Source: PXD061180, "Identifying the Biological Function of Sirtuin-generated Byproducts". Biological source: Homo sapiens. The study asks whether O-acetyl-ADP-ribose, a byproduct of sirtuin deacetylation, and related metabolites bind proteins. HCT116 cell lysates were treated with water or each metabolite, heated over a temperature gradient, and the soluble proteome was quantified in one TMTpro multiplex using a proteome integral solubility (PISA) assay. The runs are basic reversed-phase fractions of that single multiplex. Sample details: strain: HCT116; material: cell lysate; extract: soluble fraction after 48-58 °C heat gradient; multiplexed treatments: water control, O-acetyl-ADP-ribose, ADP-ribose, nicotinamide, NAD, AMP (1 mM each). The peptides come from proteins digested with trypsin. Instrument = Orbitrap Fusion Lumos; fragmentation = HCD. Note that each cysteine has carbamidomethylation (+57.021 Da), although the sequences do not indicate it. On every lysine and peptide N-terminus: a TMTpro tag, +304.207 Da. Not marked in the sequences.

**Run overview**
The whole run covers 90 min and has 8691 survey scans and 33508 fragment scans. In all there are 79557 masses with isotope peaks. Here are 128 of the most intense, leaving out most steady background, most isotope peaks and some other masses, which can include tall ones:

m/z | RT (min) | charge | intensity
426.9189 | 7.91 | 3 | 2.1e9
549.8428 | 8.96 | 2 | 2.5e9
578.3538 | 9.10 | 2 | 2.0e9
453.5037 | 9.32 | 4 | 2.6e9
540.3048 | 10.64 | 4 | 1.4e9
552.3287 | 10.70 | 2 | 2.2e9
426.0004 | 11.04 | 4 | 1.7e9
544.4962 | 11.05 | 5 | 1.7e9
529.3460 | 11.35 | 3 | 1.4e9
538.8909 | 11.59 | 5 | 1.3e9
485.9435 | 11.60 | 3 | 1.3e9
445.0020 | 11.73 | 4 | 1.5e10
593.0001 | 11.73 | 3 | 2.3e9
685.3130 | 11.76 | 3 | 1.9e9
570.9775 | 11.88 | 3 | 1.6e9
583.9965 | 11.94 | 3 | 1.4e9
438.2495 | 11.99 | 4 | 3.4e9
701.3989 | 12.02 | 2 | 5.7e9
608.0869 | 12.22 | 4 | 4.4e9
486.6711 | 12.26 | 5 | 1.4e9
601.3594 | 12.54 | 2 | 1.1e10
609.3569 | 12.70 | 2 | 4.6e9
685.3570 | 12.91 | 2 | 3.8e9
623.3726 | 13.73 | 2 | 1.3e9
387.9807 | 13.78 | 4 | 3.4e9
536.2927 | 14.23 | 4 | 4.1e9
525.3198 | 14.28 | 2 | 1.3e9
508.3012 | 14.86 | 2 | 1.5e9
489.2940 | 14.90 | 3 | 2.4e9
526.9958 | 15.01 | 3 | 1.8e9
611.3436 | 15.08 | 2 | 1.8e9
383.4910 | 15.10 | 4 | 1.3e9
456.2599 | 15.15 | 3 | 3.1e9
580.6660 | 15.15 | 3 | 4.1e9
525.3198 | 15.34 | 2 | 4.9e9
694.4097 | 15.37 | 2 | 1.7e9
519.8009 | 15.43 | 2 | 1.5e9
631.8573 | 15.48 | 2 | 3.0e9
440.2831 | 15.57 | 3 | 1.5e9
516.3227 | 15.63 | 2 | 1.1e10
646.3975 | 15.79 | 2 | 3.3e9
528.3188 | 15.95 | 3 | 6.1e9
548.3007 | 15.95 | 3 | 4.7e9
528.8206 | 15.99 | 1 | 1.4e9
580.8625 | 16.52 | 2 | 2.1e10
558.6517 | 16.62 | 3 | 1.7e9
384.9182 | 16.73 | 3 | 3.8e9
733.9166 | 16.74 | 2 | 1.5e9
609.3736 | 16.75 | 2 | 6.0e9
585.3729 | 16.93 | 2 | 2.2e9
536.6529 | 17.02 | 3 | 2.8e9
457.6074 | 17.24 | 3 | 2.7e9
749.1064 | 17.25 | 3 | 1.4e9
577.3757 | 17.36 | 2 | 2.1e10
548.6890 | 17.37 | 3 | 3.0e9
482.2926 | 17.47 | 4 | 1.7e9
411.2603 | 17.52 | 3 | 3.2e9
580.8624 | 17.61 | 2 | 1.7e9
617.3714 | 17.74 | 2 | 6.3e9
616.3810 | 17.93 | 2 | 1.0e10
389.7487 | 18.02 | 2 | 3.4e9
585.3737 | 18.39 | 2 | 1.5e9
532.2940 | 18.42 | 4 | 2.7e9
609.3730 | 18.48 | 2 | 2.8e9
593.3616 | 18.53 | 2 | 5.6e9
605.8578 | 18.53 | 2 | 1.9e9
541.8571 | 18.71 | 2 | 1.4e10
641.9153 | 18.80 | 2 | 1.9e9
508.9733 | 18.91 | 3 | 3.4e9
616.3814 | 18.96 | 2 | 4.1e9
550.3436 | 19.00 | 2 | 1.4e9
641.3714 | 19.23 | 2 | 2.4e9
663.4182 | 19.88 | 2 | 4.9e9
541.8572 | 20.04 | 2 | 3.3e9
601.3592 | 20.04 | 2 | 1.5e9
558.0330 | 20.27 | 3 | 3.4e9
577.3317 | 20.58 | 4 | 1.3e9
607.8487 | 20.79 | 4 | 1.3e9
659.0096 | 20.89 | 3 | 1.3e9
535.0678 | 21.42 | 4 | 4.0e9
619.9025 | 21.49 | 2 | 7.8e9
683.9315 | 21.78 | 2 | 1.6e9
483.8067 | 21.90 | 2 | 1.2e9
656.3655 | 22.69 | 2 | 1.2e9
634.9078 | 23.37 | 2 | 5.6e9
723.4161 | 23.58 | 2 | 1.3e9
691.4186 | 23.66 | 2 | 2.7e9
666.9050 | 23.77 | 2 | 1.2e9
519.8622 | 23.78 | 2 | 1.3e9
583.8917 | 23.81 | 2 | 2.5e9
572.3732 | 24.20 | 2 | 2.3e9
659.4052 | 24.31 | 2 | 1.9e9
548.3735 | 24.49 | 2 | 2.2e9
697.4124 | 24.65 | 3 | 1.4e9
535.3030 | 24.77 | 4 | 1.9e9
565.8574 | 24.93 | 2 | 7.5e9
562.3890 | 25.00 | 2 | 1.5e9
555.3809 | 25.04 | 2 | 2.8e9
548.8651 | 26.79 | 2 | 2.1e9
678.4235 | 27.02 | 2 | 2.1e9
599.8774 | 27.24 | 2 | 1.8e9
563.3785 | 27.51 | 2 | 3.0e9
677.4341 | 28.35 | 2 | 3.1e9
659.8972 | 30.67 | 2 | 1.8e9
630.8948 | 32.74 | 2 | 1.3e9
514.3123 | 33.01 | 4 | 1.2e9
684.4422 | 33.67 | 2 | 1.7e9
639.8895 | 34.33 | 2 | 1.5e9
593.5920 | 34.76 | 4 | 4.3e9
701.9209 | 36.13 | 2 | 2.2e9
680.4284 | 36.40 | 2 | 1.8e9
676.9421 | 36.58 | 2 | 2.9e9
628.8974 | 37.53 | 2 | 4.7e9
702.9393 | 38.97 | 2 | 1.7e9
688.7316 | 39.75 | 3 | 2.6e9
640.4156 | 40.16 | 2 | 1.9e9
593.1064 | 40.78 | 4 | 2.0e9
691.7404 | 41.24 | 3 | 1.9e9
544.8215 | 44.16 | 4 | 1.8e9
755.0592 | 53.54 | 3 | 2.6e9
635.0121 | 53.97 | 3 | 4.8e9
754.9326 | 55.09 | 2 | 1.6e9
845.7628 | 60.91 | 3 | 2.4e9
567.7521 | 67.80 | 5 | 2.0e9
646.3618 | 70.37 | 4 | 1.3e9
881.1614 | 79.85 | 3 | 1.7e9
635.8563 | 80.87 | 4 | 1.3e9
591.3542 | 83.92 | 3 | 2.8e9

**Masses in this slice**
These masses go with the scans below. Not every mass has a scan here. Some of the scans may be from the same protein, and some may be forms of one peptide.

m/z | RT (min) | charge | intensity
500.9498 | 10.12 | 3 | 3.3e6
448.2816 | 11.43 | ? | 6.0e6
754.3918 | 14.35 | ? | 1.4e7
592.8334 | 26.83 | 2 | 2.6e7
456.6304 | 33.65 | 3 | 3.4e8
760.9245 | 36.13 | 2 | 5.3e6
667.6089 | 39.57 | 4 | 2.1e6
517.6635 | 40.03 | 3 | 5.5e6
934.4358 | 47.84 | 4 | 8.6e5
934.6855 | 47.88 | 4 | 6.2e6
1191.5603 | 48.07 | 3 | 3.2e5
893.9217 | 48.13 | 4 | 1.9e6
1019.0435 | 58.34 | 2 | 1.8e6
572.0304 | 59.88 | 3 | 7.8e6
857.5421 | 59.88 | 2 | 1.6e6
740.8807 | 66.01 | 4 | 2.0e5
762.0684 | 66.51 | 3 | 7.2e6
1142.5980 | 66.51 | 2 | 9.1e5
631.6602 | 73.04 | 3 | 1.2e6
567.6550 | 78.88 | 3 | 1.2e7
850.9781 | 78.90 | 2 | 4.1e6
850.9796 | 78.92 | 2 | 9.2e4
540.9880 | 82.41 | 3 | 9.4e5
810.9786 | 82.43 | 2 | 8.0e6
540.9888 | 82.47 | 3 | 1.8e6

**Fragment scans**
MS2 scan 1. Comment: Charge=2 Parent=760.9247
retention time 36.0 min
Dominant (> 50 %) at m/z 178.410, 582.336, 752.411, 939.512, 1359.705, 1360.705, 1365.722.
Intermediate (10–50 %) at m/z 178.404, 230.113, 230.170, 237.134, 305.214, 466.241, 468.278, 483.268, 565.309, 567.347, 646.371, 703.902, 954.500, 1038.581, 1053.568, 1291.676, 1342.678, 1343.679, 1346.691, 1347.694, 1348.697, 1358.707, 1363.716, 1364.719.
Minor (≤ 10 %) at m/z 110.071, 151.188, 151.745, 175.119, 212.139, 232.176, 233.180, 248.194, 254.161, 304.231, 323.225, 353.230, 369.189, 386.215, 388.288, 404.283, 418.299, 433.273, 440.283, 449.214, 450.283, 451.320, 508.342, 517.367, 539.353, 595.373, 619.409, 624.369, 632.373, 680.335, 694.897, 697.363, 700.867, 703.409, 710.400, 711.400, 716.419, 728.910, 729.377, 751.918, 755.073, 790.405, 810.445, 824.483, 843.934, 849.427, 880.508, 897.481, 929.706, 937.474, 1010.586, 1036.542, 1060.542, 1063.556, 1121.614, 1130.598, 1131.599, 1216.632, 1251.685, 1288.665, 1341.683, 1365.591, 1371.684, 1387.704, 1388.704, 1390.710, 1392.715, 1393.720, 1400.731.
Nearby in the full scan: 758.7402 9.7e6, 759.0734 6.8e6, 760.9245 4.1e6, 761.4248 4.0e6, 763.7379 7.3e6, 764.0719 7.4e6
Annotated peaks: y(2) 230.11, internal-PR 254.16, tag ion 305.21, internal-VPR 353.23, y(3)-NH3 369.19, y(3) 386.22, a(1) 440.28, internal-VPRP 450.28, y(4)-NH3 466.24, b(1) 468.28, y(4) 483.27, a(2) 539.35, y(5)-NH3 565.31, b(2) 567.35, y(5) 582.34, b(3) 624.37, b(9)(2+) 646.37, y(6)-NH3 680.34, b(10)(2+) 694.90, y(6) 697.36, b(4) 711.40, prec-H2O(2+) 751.92, prec-NH3(2+) 752.41, y(7) 810.45, b(5) 824.48, y(8) 897.48, y(9)-NH3 937.47, b(6) 939.51, y(9) 954.50, a(7) 1010.59, y(10)-NH3 1036.54, b(7) 1038.58, y(10) 1053.57
Best candidate: YVGSLDVPRPN
How sure: firm, 99%
From: Carboxyl-terminal PDZ ligand of neuronal nitric oxide synthase protein (NOS1AP, O75052)

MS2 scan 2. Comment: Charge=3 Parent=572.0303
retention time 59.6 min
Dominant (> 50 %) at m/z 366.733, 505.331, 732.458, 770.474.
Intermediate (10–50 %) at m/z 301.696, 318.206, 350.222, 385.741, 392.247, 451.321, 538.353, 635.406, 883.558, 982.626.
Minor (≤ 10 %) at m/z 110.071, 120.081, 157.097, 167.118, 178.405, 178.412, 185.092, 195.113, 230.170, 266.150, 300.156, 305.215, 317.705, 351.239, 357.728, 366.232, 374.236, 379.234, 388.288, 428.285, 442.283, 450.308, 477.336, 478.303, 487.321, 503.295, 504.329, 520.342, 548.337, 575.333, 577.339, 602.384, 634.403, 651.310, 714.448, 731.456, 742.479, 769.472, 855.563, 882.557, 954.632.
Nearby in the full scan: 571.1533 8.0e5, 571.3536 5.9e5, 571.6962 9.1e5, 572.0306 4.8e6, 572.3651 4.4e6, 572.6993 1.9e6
Annotated peaks: internal-PS-CO 157.10, internal-PP-CO 167.12, internal-PS 185.09, internal-PP 195.11, internal-PPA 266.15, tag ion 305.22, y(3)(2+) 318.21, y(4)-H2O(2+) 357.73, y(4)(2+) 366.73, internal-LPPA 379.23, b(1) 392.25, y(1) 451.32, a(2) 477.34, internal-PPALV 478.30, b(2)-H2O 487.32, b(2) 505.33, y(2)-H2O 520.34, y(2) 538.35, y(8)-NH3(2+) 548.34, b(3) 602.38, y(3) 635.41, y(4)-H2O 714.45, y(4) 732.46, a(5) 742.48, b(5) 770.47, a(6) 855.56, b(6) 883.56, a(7) 954.63, b(7) 982.63
Best candidate: SLPPALVPPSK
How sure: firm, 99%
From: Epidermal growth factor receptor substrate 15 (EPS15, P42566)

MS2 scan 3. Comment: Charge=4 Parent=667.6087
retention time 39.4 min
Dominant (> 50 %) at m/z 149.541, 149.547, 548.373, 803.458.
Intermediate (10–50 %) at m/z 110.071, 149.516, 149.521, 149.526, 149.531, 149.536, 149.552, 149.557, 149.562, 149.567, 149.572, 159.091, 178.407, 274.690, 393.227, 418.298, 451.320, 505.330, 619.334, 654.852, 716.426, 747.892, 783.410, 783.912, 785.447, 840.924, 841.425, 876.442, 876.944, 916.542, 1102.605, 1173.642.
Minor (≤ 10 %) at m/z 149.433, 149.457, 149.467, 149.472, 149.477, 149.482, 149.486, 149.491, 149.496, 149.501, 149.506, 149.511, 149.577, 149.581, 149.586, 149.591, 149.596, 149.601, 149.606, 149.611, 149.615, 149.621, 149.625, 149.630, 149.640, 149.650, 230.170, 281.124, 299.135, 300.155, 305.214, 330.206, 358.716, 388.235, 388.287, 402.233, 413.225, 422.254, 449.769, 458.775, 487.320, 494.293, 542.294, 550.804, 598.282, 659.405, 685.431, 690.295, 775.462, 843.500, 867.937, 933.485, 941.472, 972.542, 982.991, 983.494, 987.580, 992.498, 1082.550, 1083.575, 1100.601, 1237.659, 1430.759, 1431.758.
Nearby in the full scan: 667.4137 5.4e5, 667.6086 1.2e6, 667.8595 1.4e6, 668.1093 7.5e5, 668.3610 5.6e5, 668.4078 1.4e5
Annotated peaks: immonium H 110.07, immonium W 159.09, y(2)(2+) 274.69, internal-SPGG 299.14, internal-LAD 300.16, tag ion 305.21, y(8)(3+) 413.23, b(1) 418.30, y(5)(2+) 422.25, y(1) 451.32, b(2)-H2O 487.32, b(2) 505.33, y(7)-NH3(2+) 542.29, y(2) 548.37, y(7)(2+) 550.80, y(8)(2+) 619.33, y(9)(2+) 654.85, b(4) 659.41, y(3) 685.43, b(5) 716.43, y(10)(2+) 747.89, a(6) 775.46, y(11)(2+) 783.41, y(11)(2+)+i 783.91, b(6)-H2O 785.45, b(6) 803.46, y(12)(2+) 840.92, y(12)(2+)+i 841.43, y(5) 843.50, y(13)-NH3(2+) 867.94, y(13)(2+) 876.44, y(13)(2+)+i 876.94, b(7) 916.54, b(16)(2+) 941.47, y(6) 972.54, b(17)-H2O(2+) 982.99, b(17)-H2O(2+)+i 983.49, b(8) 987.58, y(7)-NH3 1083.58, y(7) 1100.60, b(9) 1102.61, b(10) 1173.64, y(8) 1237.66, b(12) 1430.76, b(12)+i 1431.76
Best candidate: LSPGGSLADAWAHQEGTHPK
How sure: firm, 99%
From: Serine/threonine-protein kinase TBK1 (TBK1, Q9UHD2)

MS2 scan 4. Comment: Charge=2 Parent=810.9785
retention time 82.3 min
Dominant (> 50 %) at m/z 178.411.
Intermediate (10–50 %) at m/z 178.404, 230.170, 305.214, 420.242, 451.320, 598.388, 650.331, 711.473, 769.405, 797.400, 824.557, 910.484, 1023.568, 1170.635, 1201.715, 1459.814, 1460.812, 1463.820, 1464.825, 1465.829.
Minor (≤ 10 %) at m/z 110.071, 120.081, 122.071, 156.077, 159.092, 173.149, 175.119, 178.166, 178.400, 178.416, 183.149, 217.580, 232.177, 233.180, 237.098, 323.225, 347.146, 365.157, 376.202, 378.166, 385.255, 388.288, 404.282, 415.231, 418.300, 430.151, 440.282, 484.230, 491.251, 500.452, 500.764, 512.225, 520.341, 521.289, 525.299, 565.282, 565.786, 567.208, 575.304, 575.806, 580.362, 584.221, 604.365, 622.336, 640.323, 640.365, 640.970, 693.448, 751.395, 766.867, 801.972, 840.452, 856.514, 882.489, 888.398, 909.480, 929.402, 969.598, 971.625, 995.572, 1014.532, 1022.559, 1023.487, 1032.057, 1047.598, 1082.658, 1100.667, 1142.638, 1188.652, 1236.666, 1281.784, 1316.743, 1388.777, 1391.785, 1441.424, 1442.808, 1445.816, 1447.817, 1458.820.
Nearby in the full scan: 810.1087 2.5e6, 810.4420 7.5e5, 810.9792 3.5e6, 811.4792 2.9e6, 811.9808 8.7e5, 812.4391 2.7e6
Annotated peaks: immonium F 120.08, tag ion 305.21, internal-TEF 378.17, b(1) 420.24, y(1) 451.32, internal-TEFI 491.25, b(2) 521.29, y(2) 598.39, a(3) 622.34, b(3) 650.33, y(3) 711.47, a(4) 769.41, b(4) 797.40, prec-H2O(2+) 801.97, y(4) 824.56, a(5) 882.49, b(5) 910.48, y(5) 971.63, a(6) 995.57, b(6) 1023.57, y(6)-H2O 1082.66, y(6) 1100.67, a(7) 1142.64, b(7) 1170.64, y(7) 1201.72
Best candidate: DTEFILFK
How sure: firm, 99%
From: Conserved oligomeric Golgi complex subunit 3 (COG3, Q96JB2)

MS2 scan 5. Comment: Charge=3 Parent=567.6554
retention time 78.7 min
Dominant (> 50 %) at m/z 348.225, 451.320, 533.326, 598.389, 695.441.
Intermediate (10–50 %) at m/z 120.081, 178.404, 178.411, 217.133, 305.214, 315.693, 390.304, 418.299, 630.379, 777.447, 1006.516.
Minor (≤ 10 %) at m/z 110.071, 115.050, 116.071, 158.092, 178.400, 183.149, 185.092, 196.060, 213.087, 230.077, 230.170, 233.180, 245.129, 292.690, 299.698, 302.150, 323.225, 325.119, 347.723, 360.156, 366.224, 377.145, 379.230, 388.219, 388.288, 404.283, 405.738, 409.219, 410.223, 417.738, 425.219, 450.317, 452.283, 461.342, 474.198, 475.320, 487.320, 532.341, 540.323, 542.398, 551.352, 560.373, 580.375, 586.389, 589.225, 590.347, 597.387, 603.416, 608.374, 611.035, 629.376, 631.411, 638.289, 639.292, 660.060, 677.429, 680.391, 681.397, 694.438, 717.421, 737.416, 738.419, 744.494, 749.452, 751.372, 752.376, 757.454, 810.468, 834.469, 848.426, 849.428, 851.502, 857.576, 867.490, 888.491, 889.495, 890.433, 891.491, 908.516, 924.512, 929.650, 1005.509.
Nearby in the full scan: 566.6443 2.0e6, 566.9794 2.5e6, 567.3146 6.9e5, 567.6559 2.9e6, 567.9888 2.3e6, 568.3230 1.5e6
Annotated peaks: internal-GG 115.05, immonium F 120.08, internal-DP-CO 185.09, internal-DP 213.09, internal-PF-CO 217.13, internal-GGD 230.08, internal-PF 245.13, y(2)(2+) 299.70, internal-PFG 302.15, tag ion 305.21, y(3)(2+) 348.23, internal-DPF 360.16, internal-FGGD 377.15, a(1) 390.30, y(4)(2+) 405.74, b(1) 418.30, y(1) 451.32, internal-PFGGD 474.20, b(2) 533.33, y(2)-H2O 580.38, y(2) 598.39, b(3) 630.38, y(3)-H2O 677.43, y(3) 695.44, a(4) 749.45, b(4) 777.45, y(4) 810.47, b(5) 834.47, y(5) 867.49, b(6) 891.49, y(6) 924.51, b(7) 1006.52
Best candidate: IDPFGGDPFK
How sure: firm, 99%
From: Epidermal growth factor receptor substrate 15 (EPS15, P42566)

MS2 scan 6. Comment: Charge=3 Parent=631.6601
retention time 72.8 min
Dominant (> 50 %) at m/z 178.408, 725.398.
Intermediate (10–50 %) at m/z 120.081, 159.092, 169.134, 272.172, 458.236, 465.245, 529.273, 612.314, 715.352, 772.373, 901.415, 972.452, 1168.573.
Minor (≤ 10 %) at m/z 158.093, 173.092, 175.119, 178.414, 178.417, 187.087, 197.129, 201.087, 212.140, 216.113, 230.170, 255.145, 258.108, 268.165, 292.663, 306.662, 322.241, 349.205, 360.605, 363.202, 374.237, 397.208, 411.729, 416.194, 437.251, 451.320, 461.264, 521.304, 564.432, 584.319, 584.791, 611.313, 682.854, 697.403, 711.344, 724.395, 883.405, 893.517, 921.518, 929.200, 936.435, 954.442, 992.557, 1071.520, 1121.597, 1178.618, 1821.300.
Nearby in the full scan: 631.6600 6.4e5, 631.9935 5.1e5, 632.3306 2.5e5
Annotated peaks: immonium F 120.08, y(1)-NH3 158.09, immonium W 159.09, internal-PV-CO 169.13, internal-AE-CO 173.09, y(1) 175.12, internal-PV 197.13, internal-AE 201.09, y(2)-NH3 255.15, internal-AEG 258.11, internal-PVA 268.17, y(2) 272.17, internal-PVAE 397.21, a(1) 437.25, y(4) 458.24, b(1) 465.25, y(5) 529.27, a(2) 584.32, y(11)(2+) 584.79, b(2) 612.31, a(3) 697.40, y(6) 715.35, b(3) 725.40, y(7) 772.37, y(8)-H2O 883.41, y(8) 901.42, b(5) 921.52, y(9)-H2O 954.44, y(9) 972.45, b(6) 992.56, y(10) 1071.52, b(7) 1121.60, y(11) 1168.57, b(8) 1178.62
Best candidate: CFLPVAEGWAGEPR
How sure: firm, 99%
From: Unconventional myosin-XVIIIa (MYO18A, Q92614)

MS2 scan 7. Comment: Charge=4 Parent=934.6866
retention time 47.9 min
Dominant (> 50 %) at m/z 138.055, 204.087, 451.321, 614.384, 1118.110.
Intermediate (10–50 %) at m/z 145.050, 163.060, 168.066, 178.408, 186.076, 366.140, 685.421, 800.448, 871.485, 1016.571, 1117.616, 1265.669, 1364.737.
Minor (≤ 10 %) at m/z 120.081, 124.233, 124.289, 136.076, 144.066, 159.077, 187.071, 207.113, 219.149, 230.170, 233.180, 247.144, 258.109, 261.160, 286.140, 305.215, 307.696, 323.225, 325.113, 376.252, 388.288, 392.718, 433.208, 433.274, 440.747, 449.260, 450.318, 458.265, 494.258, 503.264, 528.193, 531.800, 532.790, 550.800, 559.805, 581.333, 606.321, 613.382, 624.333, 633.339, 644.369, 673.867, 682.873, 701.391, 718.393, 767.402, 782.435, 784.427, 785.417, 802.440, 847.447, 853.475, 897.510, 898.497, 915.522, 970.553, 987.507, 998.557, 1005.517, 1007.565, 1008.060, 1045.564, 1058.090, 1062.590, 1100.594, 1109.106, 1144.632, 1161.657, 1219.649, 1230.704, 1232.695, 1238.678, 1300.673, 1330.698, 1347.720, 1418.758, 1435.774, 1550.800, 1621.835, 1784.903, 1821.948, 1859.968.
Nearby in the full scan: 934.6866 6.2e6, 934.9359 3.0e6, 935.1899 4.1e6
Annotated peaks: immonium F 120.08, immonium Y 136.08, ox HexNAc fragment 138.06, ox HexNAc fragment 144.07, internal-GT 159.08, ox HexNAc-2H2O 168.07, ox HexNAc-H2O 186.08, internal-AD 187.07, ox HexNAc 204.09, internal-FV-CO 219.15, internal-FV 247.14, internal-ADA 258.11, internal-LF 261.16, internal-VAD 286.14, tag ion 305.22, y(2)(2+) 307.70, ox HexHexNAc 366.14, b(1) 376.25, internal-FVAD 433.21, b(2) 433.27, y(1) 451.32, ox Hex2HexNAc 528.19, y(7)-NH3(2+) 550.80, y(2) 614.38, b(4) 644.37, y(3) 685.42, b(5) 701.39, y(4)-H2O 782.44, b(6)-H2O 784.43, b(6)-NH3 785.42, y(4) 800.45, b(6) 802.44, y(5)-H2O 853.48, y(5) 871.49, b(7)-H2O 897.51, b(7)-NH3 898.50, b(7) 915.52, y(6) 970.55, Y0(2+) 1016.57, b(8)-NH3 1045.56, b(8) 1062.59, y(7)-NH3 1100.59, y(7) 1117.62, Y1(2+) 1118.11, b(9)-NH3 1144.63, b(9) 1161.66, Y2(2+) 1219.65, y(8) 1230.70, b(10) 1232.70, Y3(2+) 1300.67, b(11)-NH3 1330.70, b(11) 1347.72, b(12) 1418.76
Best candidate: AGPN(HexNAc2Hex8)GTLFVADAYK at M+1
How sure: good, 90%
From: Adipocyte plasma membrane-associated protein (APMAP, Q9HDC9)

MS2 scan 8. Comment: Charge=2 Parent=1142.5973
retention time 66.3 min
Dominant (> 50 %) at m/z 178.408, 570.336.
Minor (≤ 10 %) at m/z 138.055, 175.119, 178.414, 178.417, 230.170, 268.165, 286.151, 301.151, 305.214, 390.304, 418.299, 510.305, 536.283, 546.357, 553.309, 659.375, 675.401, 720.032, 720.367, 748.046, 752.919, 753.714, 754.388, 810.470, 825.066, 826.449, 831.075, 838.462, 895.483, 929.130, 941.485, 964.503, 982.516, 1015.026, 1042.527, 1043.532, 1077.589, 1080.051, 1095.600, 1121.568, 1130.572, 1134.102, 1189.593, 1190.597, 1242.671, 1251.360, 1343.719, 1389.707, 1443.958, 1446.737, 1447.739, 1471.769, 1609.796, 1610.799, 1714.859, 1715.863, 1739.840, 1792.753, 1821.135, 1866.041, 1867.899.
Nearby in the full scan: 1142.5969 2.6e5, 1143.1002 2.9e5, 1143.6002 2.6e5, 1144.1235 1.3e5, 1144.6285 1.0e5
Annotated peaks: y(1) 175.12, internal-PGL 268.17, y(2)-NH3 286.15, tag ion 305.21, a(1) 390.30, b(1) 418.30, b(2) 546.36, y(5)-NH3 553.31, y(5) 570.34, b(3) 675.40, a(4) 810.47, b(4) 838.46, b(5) 895.48, y(9) 941.49, b(6)-H2O 964.50, b(6) 982.52, y(10) 1042.53, y(10)+i 1043.53, b(7)-H2O 1077.59, b(7) 1095.60, y(11) 1189.59, y(11)+i 1190.60, b(8) 1242.67, b(9) 1343.72, y(13) 1389.71, y(14) 1446.74, b(11) 1471.77, y(15) 1609.80, y(15)+i 1610.80, b(13) 1714.86
Best candidate: LQEYGSIFTGAQDPGLQR
How sure: firm, 99%
From: WASH complex subunit 1 (WASHC1, A8K0Z3) (or a close relative)

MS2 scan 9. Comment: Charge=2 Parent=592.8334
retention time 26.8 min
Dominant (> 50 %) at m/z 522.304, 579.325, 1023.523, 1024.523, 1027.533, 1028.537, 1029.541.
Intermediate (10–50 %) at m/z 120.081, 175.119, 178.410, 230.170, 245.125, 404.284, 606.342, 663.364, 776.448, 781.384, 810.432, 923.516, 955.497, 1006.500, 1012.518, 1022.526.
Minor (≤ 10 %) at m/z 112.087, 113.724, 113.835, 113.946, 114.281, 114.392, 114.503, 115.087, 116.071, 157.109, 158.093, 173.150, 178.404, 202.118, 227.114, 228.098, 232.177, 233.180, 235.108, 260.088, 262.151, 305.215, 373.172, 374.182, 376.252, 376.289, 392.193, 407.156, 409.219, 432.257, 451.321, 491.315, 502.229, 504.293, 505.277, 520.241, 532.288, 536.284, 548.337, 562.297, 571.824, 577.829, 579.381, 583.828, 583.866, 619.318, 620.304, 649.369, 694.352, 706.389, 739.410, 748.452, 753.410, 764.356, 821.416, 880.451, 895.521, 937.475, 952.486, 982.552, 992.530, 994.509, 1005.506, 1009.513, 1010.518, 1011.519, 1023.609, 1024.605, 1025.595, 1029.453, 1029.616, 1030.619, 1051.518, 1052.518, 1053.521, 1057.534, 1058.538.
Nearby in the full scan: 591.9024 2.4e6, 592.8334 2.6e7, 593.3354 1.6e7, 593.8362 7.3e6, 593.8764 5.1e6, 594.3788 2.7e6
Annotated peaks: immonium R-NH3 112.09, immonium F 120.08, y(1)-H2O 157.11, y(1)-NH3 158.09, y(1) 175.12, y(2)-NH3 245.13, internal-SGD 260.09, y(2) 262.15, tag ion 305.22, internal-SGDI 373.17, a(1) 376.29, y(3)-NH3 392.19, b(1) 404.28, y(3) 409.22, b(2) 491.32, y(4)-H2O 504.29, y(4)-NH3 505.28, y(4) 522.30, b(3) 548.34, prec-H2O(2+) 583.83, y(5)-H2O 619.32, y(5)-NH3 620.30, b(4) 663.36, y(6) 694.35, a(5) 748.45, y(7)-NH3 764.36, b(5) 776.45, y(7) 781.38, a(6) 895.52, b(6) 923.52, b(7)-H2O 992.53
Best candidate: VSGDIFSR
How sure: firm, 99%
From: WASH complex subunit 1 (WASHC1, A8K0Z3) (or a close relative)

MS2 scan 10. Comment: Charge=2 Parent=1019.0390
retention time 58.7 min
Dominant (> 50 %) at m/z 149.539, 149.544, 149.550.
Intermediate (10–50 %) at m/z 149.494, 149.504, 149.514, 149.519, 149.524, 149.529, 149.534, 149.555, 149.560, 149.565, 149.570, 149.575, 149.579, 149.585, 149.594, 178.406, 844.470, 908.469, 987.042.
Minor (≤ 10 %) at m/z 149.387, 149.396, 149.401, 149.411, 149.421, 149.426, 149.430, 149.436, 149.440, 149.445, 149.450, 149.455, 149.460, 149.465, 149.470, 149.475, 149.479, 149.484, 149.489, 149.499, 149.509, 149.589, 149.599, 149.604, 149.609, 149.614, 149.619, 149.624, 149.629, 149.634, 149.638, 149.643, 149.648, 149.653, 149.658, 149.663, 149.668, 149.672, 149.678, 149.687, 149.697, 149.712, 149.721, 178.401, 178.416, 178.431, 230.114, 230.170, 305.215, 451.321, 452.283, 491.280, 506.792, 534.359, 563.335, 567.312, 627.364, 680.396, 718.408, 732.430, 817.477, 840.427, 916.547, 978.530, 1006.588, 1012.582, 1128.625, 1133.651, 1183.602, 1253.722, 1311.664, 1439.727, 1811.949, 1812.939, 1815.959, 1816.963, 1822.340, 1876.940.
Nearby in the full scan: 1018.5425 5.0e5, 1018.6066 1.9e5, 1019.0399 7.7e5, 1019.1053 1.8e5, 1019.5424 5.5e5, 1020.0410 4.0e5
Annotated peaks: tag ion 305.22, y(1) 451.32, b(1) 452.28, y(2)-CH4SO 534.36, b(2) 567.31, b(3) 680.40, b(4) 840.43, prec-CH4SO(2+) 987.04, y(7)-CH4SO 1133.65, b(7) 1183.60, b(8) 1311.66, b(9) 1439.73
Best candidate: FDLCLTEQQM(ox)K
How sure: good, 90%
From: Large ribosomal subunit protein bL19m (MRPL19, P49406)

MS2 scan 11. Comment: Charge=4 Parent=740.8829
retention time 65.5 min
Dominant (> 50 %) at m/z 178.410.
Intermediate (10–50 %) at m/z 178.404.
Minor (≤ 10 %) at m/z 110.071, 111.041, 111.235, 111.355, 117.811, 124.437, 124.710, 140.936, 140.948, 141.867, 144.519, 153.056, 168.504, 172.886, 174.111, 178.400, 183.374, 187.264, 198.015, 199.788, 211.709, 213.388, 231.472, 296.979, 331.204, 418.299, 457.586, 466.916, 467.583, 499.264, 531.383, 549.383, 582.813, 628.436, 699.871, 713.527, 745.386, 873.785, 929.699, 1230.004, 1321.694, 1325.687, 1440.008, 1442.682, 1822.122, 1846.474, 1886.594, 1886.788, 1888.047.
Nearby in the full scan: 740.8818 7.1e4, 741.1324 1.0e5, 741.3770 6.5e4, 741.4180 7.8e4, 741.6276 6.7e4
Annotated peaks: -
Best candidate: unknown

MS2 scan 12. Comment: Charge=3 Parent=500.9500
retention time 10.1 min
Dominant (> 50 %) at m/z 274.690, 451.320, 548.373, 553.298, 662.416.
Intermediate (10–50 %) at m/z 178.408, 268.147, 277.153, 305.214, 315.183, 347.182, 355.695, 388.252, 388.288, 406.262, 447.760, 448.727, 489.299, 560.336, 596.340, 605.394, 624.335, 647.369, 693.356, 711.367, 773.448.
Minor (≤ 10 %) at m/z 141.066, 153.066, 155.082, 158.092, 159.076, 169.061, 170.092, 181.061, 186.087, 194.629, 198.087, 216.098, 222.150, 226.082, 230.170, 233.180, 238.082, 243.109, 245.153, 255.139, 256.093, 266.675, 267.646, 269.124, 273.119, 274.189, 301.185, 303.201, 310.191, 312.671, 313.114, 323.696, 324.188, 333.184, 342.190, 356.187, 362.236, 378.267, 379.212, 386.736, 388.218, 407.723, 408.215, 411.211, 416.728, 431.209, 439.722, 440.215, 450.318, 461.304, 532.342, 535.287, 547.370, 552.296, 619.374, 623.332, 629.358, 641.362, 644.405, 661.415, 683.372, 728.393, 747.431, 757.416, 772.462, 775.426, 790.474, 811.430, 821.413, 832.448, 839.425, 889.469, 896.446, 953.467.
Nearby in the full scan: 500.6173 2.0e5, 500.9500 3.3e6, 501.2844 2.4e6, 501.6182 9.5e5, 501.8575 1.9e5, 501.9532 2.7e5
Annotated peaks: internal-AS-H2O 141.07, internal-GP 155.08, internal-QG-CO 158.09, internal-AS 159.08, internal-QG 186.09, internal-SQ-H2O 198.09, internal-SQ 216.10, internal-QGG 243.11, internal-SQG 273.12, y(2)(2+) 274.69, y(3)(2+) 303.20, tag ion 305.21, a(1) 378.27, b(1) 406.26, y(1) 451.32, b(2)-CH4SO 489.30, b(2)-H2O 535.29, y(2) 548.37, b(2) 553.30, b(3)-CH4SO 560.34, a(3) 596.34, y(3) 605.39, b(3) 624.34, y(4)-H2O 644.41, b(4)-CH4SO 647.37, y(4) 662.42, a(4) 683.37, b(4)-H2O 693.36, b(4) 711.37, y(5)-NH3 773.45, b(5)-CH4SO 775.43, y(5) 790.47, a(5) 811.43, b(5)-H2O 821.41, b(6)-CH4SO 832.45, b(5) 839.43, b(7)-CH4SO 889.47, b(6) 896.45, b(7) 953.47
Best candidate: TM(ox)ASQGGPK
How sure: firm, 99%
From: Conserved oligomeric Golgi complex subunit 3 (COG3, Q96JB2)

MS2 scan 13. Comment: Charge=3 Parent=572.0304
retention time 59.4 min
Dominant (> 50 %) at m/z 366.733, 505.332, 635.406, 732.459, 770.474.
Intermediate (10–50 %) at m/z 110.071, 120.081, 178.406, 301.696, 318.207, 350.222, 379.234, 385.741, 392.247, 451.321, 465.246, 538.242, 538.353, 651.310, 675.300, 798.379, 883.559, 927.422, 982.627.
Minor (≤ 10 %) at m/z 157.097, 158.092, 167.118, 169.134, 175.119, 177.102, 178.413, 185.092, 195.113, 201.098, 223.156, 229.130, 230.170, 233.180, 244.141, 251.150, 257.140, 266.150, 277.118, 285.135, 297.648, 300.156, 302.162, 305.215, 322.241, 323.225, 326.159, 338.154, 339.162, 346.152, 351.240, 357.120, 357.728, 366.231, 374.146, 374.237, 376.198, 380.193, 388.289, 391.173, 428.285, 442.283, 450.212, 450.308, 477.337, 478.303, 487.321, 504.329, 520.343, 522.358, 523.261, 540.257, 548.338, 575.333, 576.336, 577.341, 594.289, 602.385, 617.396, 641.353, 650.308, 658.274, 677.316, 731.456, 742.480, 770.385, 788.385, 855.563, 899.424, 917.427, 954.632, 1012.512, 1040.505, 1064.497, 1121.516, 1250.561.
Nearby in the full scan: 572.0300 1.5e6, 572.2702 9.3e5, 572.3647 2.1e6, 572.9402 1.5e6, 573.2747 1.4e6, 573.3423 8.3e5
Same precursor as scan 2 and at about the same time. Recurring here: scan 2's b(6), b(7), y(1), y(2), y(3), y(3)(2+), y(4) and y(4)(2+).
Annotated peaks: internal-PS-CO 157.10, internal-PP-CO 167.12, internal-PS 185.09, internal-PP 195.11, internal-PPA 266.15, tag ion 305.22, y(3)(2+) 318.21, y(4)-H2O(2+) 357.73, y(4)(2+) 366.73, internal-LPPA 379.23, b(1) 392.25, y(1) 451.32, a(2) 477.34, internal-PPALV 478.30, b(2)-H2O 487.32, b(2) 505.33, y(2)-H2O 520.34, y(2) 538.35, y(8)-NH3(2+) 548.34, b(3) 602.39, y(3)-H2O 617.40, y(3) 635.41, y(4) 732.46, a(5) 742.48, b(5) 770.47, a(6) 855.56, b(6) 883.56, a(7) 954.63, b(7) 982.63
Best candidate: SLPPALVPPSK
How sure: firm, 99%
From: Epidermal growth factor receptor substrate 15 (EPS15, P42566)

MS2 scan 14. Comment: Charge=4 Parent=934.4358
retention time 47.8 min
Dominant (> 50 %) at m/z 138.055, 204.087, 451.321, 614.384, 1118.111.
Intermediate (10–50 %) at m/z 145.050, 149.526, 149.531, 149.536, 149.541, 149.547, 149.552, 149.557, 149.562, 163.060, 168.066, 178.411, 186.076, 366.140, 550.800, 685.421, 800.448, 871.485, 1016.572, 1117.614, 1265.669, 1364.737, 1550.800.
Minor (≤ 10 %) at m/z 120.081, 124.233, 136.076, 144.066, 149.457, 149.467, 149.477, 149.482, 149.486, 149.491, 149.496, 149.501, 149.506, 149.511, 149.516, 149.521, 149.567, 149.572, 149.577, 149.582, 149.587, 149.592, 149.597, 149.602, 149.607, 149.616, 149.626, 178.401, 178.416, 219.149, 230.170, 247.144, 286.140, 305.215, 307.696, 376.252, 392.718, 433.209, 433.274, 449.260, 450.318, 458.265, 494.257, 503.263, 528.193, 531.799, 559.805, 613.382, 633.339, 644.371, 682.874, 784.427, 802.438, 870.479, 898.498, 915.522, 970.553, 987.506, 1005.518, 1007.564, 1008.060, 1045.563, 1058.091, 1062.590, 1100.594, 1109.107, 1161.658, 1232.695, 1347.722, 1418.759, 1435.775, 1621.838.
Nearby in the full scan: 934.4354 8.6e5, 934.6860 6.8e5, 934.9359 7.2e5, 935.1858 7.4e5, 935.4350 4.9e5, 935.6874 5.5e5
Annotated peaks: immonium F 120.08, immonium Y 136.08, ox HexNAc fragment 138.06, ox HexNAc fragment 144.07, ox HexNAc-2H2O 168.07, ox HexNAc-H2O 186.08, ox HexNAc 204.09, internal-FV-CO 219.15, internal-FV 247.14, internal-VAD 286.14, tag ion 305.22, y(2)(2+) 307.70, ox HexHexNAc 366.14, b(1) 376.25, internal-FVAD 433.21, b(2) 433.27, y(1) 451.32, ox Hex2HexNAc 528.19, y(7)-NH3(2+) 550.80, y(2) 614.38, b(4) 644.37, y(3) 685.42, b(6)-H2O 784.43, y(4) 800.45, b(6) 802.44, y(5) 871.49, b(7)-NH3 898.50, b(7) 915.52, y(6) 970.55, Y0(2+) 1016.57, b(8)-NH3 1045.56, b(8) 1062.59, y(7)-NH3 1100.59, y(7) 1117.61, Y1(2+) 1118.11, b(9) 1161.66, b(10) 1232.70, b(11) 1347.72, b(12) 1418.76
Best candidate: AGPN(HexNAc2Hex8)GTLFVADAYK
How sure: good, 90%
From: Adipocyte plasma membrane-associated protein (APMAP, Q9HDC9)

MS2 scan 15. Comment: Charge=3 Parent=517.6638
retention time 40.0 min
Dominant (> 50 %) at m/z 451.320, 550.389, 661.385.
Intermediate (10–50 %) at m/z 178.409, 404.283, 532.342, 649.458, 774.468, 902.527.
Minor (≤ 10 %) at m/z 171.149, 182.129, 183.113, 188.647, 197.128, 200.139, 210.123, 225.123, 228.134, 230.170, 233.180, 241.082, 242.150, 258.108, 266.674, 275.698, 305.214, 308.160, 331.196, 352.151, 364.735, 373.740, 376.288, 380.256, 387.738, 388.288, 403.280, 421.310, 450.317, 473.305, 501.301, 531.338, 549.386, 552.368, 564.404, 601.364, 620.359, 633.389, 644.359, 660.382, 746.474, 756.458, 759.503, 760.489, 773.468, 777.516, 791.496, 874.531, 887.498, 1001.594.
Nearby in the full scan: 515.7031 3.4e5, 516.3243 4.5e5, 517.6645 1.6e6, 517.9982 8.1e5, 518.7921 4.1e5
Annotated peaks: internal-QV-CO 200.14, internal-QV 228.13, internal-IQ 242.15, internal-QE 258.11, y(2)(2+) 275.70, tag ion 305.21, a(1) 376.29, b(1) 404.28, y(1) 451.32, b(2) 532.34, y(2) 550.39, a(3) 633.39, b(3)-NH3 644.36, y(3) 649.46, b(3) 661.39, a(4) 746.47, b(4)-H2O 756.46, y(4)-H2O 759.50, y(4)-NH3 760.49, b(4) 774.47, y(4) 777.52, a(5) 874.53, b(5) 902.53, b(6) 1001.59
Best candidate: VQEIQVVK
How sure: firm, 99%
From: Large ribosomal subunit protein bL19m (MRPL19, P49406)

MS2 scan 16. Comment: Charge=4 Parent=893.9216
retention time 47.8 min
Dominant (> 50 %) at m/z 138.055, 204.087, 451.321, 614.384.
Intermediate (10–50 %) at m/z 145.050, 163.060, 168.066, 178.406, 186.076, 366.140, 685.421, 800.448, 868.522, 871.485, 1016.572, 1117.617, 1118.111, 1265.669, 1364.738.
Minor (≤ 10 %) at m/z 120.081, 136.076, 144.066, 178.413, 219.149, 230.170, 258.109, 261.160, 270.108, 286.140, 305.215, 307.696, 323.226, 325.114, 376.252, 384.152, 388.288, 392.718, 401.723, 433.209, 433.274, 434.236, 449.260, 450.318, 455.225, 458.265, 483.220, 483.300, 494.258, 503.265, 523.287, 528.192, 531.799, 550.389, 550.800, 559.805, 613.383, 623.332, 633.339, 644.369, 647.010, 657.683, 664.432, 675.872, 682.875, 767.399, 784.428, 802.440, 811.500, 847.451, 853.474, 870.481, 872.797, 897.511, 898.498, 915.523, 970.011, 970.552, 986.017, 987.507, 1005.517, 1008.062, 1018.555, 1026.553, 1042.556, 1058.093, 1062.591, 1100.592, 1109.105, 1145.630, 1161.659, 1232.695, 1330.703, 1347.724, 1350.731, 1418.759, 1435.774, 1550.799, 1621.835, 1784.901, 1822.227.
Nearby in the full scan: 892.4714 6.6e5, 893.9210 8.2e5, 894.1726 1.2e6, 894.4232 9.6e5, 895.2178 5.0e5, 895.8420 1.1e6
Annotated peaks: immonium F 120.08, immonium Y 136.08, ox HexNAc fragment 138.06, ox HexNAc fragment 144.07, ox HexNAc-2H2O 168.07, ox HexNAc-H2O 186.08, ox HexNAc 204.09, internal-ADA 258.11, internal-LF 261.16, internal-VAD 286.14, tag ion 305.22, y(2)(2+) 307.70, ox HexHexNAc 366.14, b(1) 376.25, internal-FVAD 433.21, b(2) 433.27, y(1) 451.32, ox Hex2HexNAc 528.19, y(7)-NH3(2+) 550.80, y(2) 614.38, b(4) 644.37, y(3) 685.42, b(6)-H2O 784.43, y(4) 800.45, b(6) 802.44, y(5)-H2O 853.47, y(5) 871.49, b(7)-H2O 897.51, b(7)-NH3 898.50, b(7) 915.52, y(6) 970.55, Y0(2+) 1016.57, b(8) 1062.59, y(7)-NH3 1100.59, y(7) 1117.62, Y1(2+) 1118.11, b(9) 1161.66, b(10) 1232.70, b(11)-NH3 1330.70, b(11) 1347.72, b(12) 1418.76
Best candidate: AGPN(HexNAc2Hex7)GTLFVADAYK
How sure: good, 90%
From: Adipocyte plasma membrane-associated protein (APMAP, Q9HDC9)

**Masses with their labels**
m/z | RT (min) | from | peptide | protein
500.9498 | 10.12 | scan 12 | TM(ox)ASQGGPK | COG3
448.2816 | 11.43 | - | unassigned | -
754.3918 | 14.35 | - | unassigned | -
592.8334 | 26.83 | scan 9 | VSGDIFSR | WASHC1 (or a close relative)
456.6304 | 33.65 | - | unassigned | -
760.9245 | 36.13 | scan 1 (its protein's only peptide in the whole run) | YVGSLDVPRPN | NOS1AP (rests on one peptide)
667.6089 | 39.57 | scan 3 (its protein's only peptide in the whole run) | LSPGGSLADAWAHQEGTHPK | TBK1 (rests on one peptide)
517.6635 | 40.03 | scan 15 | VQEIQVVK | MRPL19
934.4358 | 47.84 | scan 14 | AGPN(HexNAc2Hex8)GTLFVADAYK | APMAP
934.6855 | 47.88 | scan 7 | AGPN(HexNAc2Hex8)GTLFVADAYK at M+1 | APMAP
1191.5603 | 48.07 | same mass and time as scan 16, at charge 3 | AGPN(HexNAc2Hex7)GTLFVADAYK | APMAP
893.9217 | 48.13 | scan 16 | AGPN(HexNAc2Hex7)GTLFVADAYK | APMAP
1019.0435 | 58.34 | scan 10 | FDLCLTEQQM(ox)K | MRPL19
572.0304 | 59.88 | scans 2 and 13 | SLPPALVPPSK | EPS15
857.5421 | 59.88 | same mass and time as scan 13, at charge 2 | SLPPALVPPSK | EPS15
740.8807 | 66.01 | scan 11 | unassigned | -
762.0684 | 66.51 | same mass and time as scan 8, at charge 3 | LQEYGSIFTGAQDPGLQR | WASHC1 (or a close relative)
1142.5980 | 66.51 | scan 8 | LQEYGSIFTGAQDPGLQR | WASHC1 (or a close relative)
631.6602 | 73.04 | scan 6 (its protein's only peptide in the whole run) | CFLPVAEGWAGEPR | MYO18A (rests on one peptide)
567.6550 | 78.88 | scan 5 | IDPFGGDPFK | EPS15
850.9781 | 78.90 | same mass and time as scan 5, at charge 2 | IDPFGGDPFK | EPS15
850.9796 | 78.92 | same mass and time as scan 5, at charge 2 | IDPFGGDPFK | EPS15
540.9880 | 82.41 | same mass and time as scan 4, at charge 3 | DTEFILFK | COG3
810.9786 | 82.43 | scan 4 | DTEFILFK | COG3
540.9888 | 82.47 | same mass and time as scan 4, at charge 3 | DTEFILFK | COG3

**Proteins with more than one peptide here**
- Scans 2, 5 and 13: 2 peptides of Epidermal growth factor receptor substrate 15 (EPS15, P42566). These scans cover residues 204-214 and 639-648 of its 896 residues.
- Scans 4 and 12: 2 peptides of Conserved oligomeric Golgi complex subunit 3 (COG3, Q96JB2). These scans cover residues 724-732 and 776-783 of its 828 residues.
- Scans 8 and 9: 2 peptides of WASH complex subunit 1 (WASHC1, A8K0Z3). These scans cover residues 43-50 and 100-117 of its 465 residues. Each could also come from a close relative.
- Scans 10 and 15: 2 peptides of Large ribosomal subunit protein bL19m (MRPL19, P49406). These scans cover residues 171-178 and 245-255 of its 292 residues.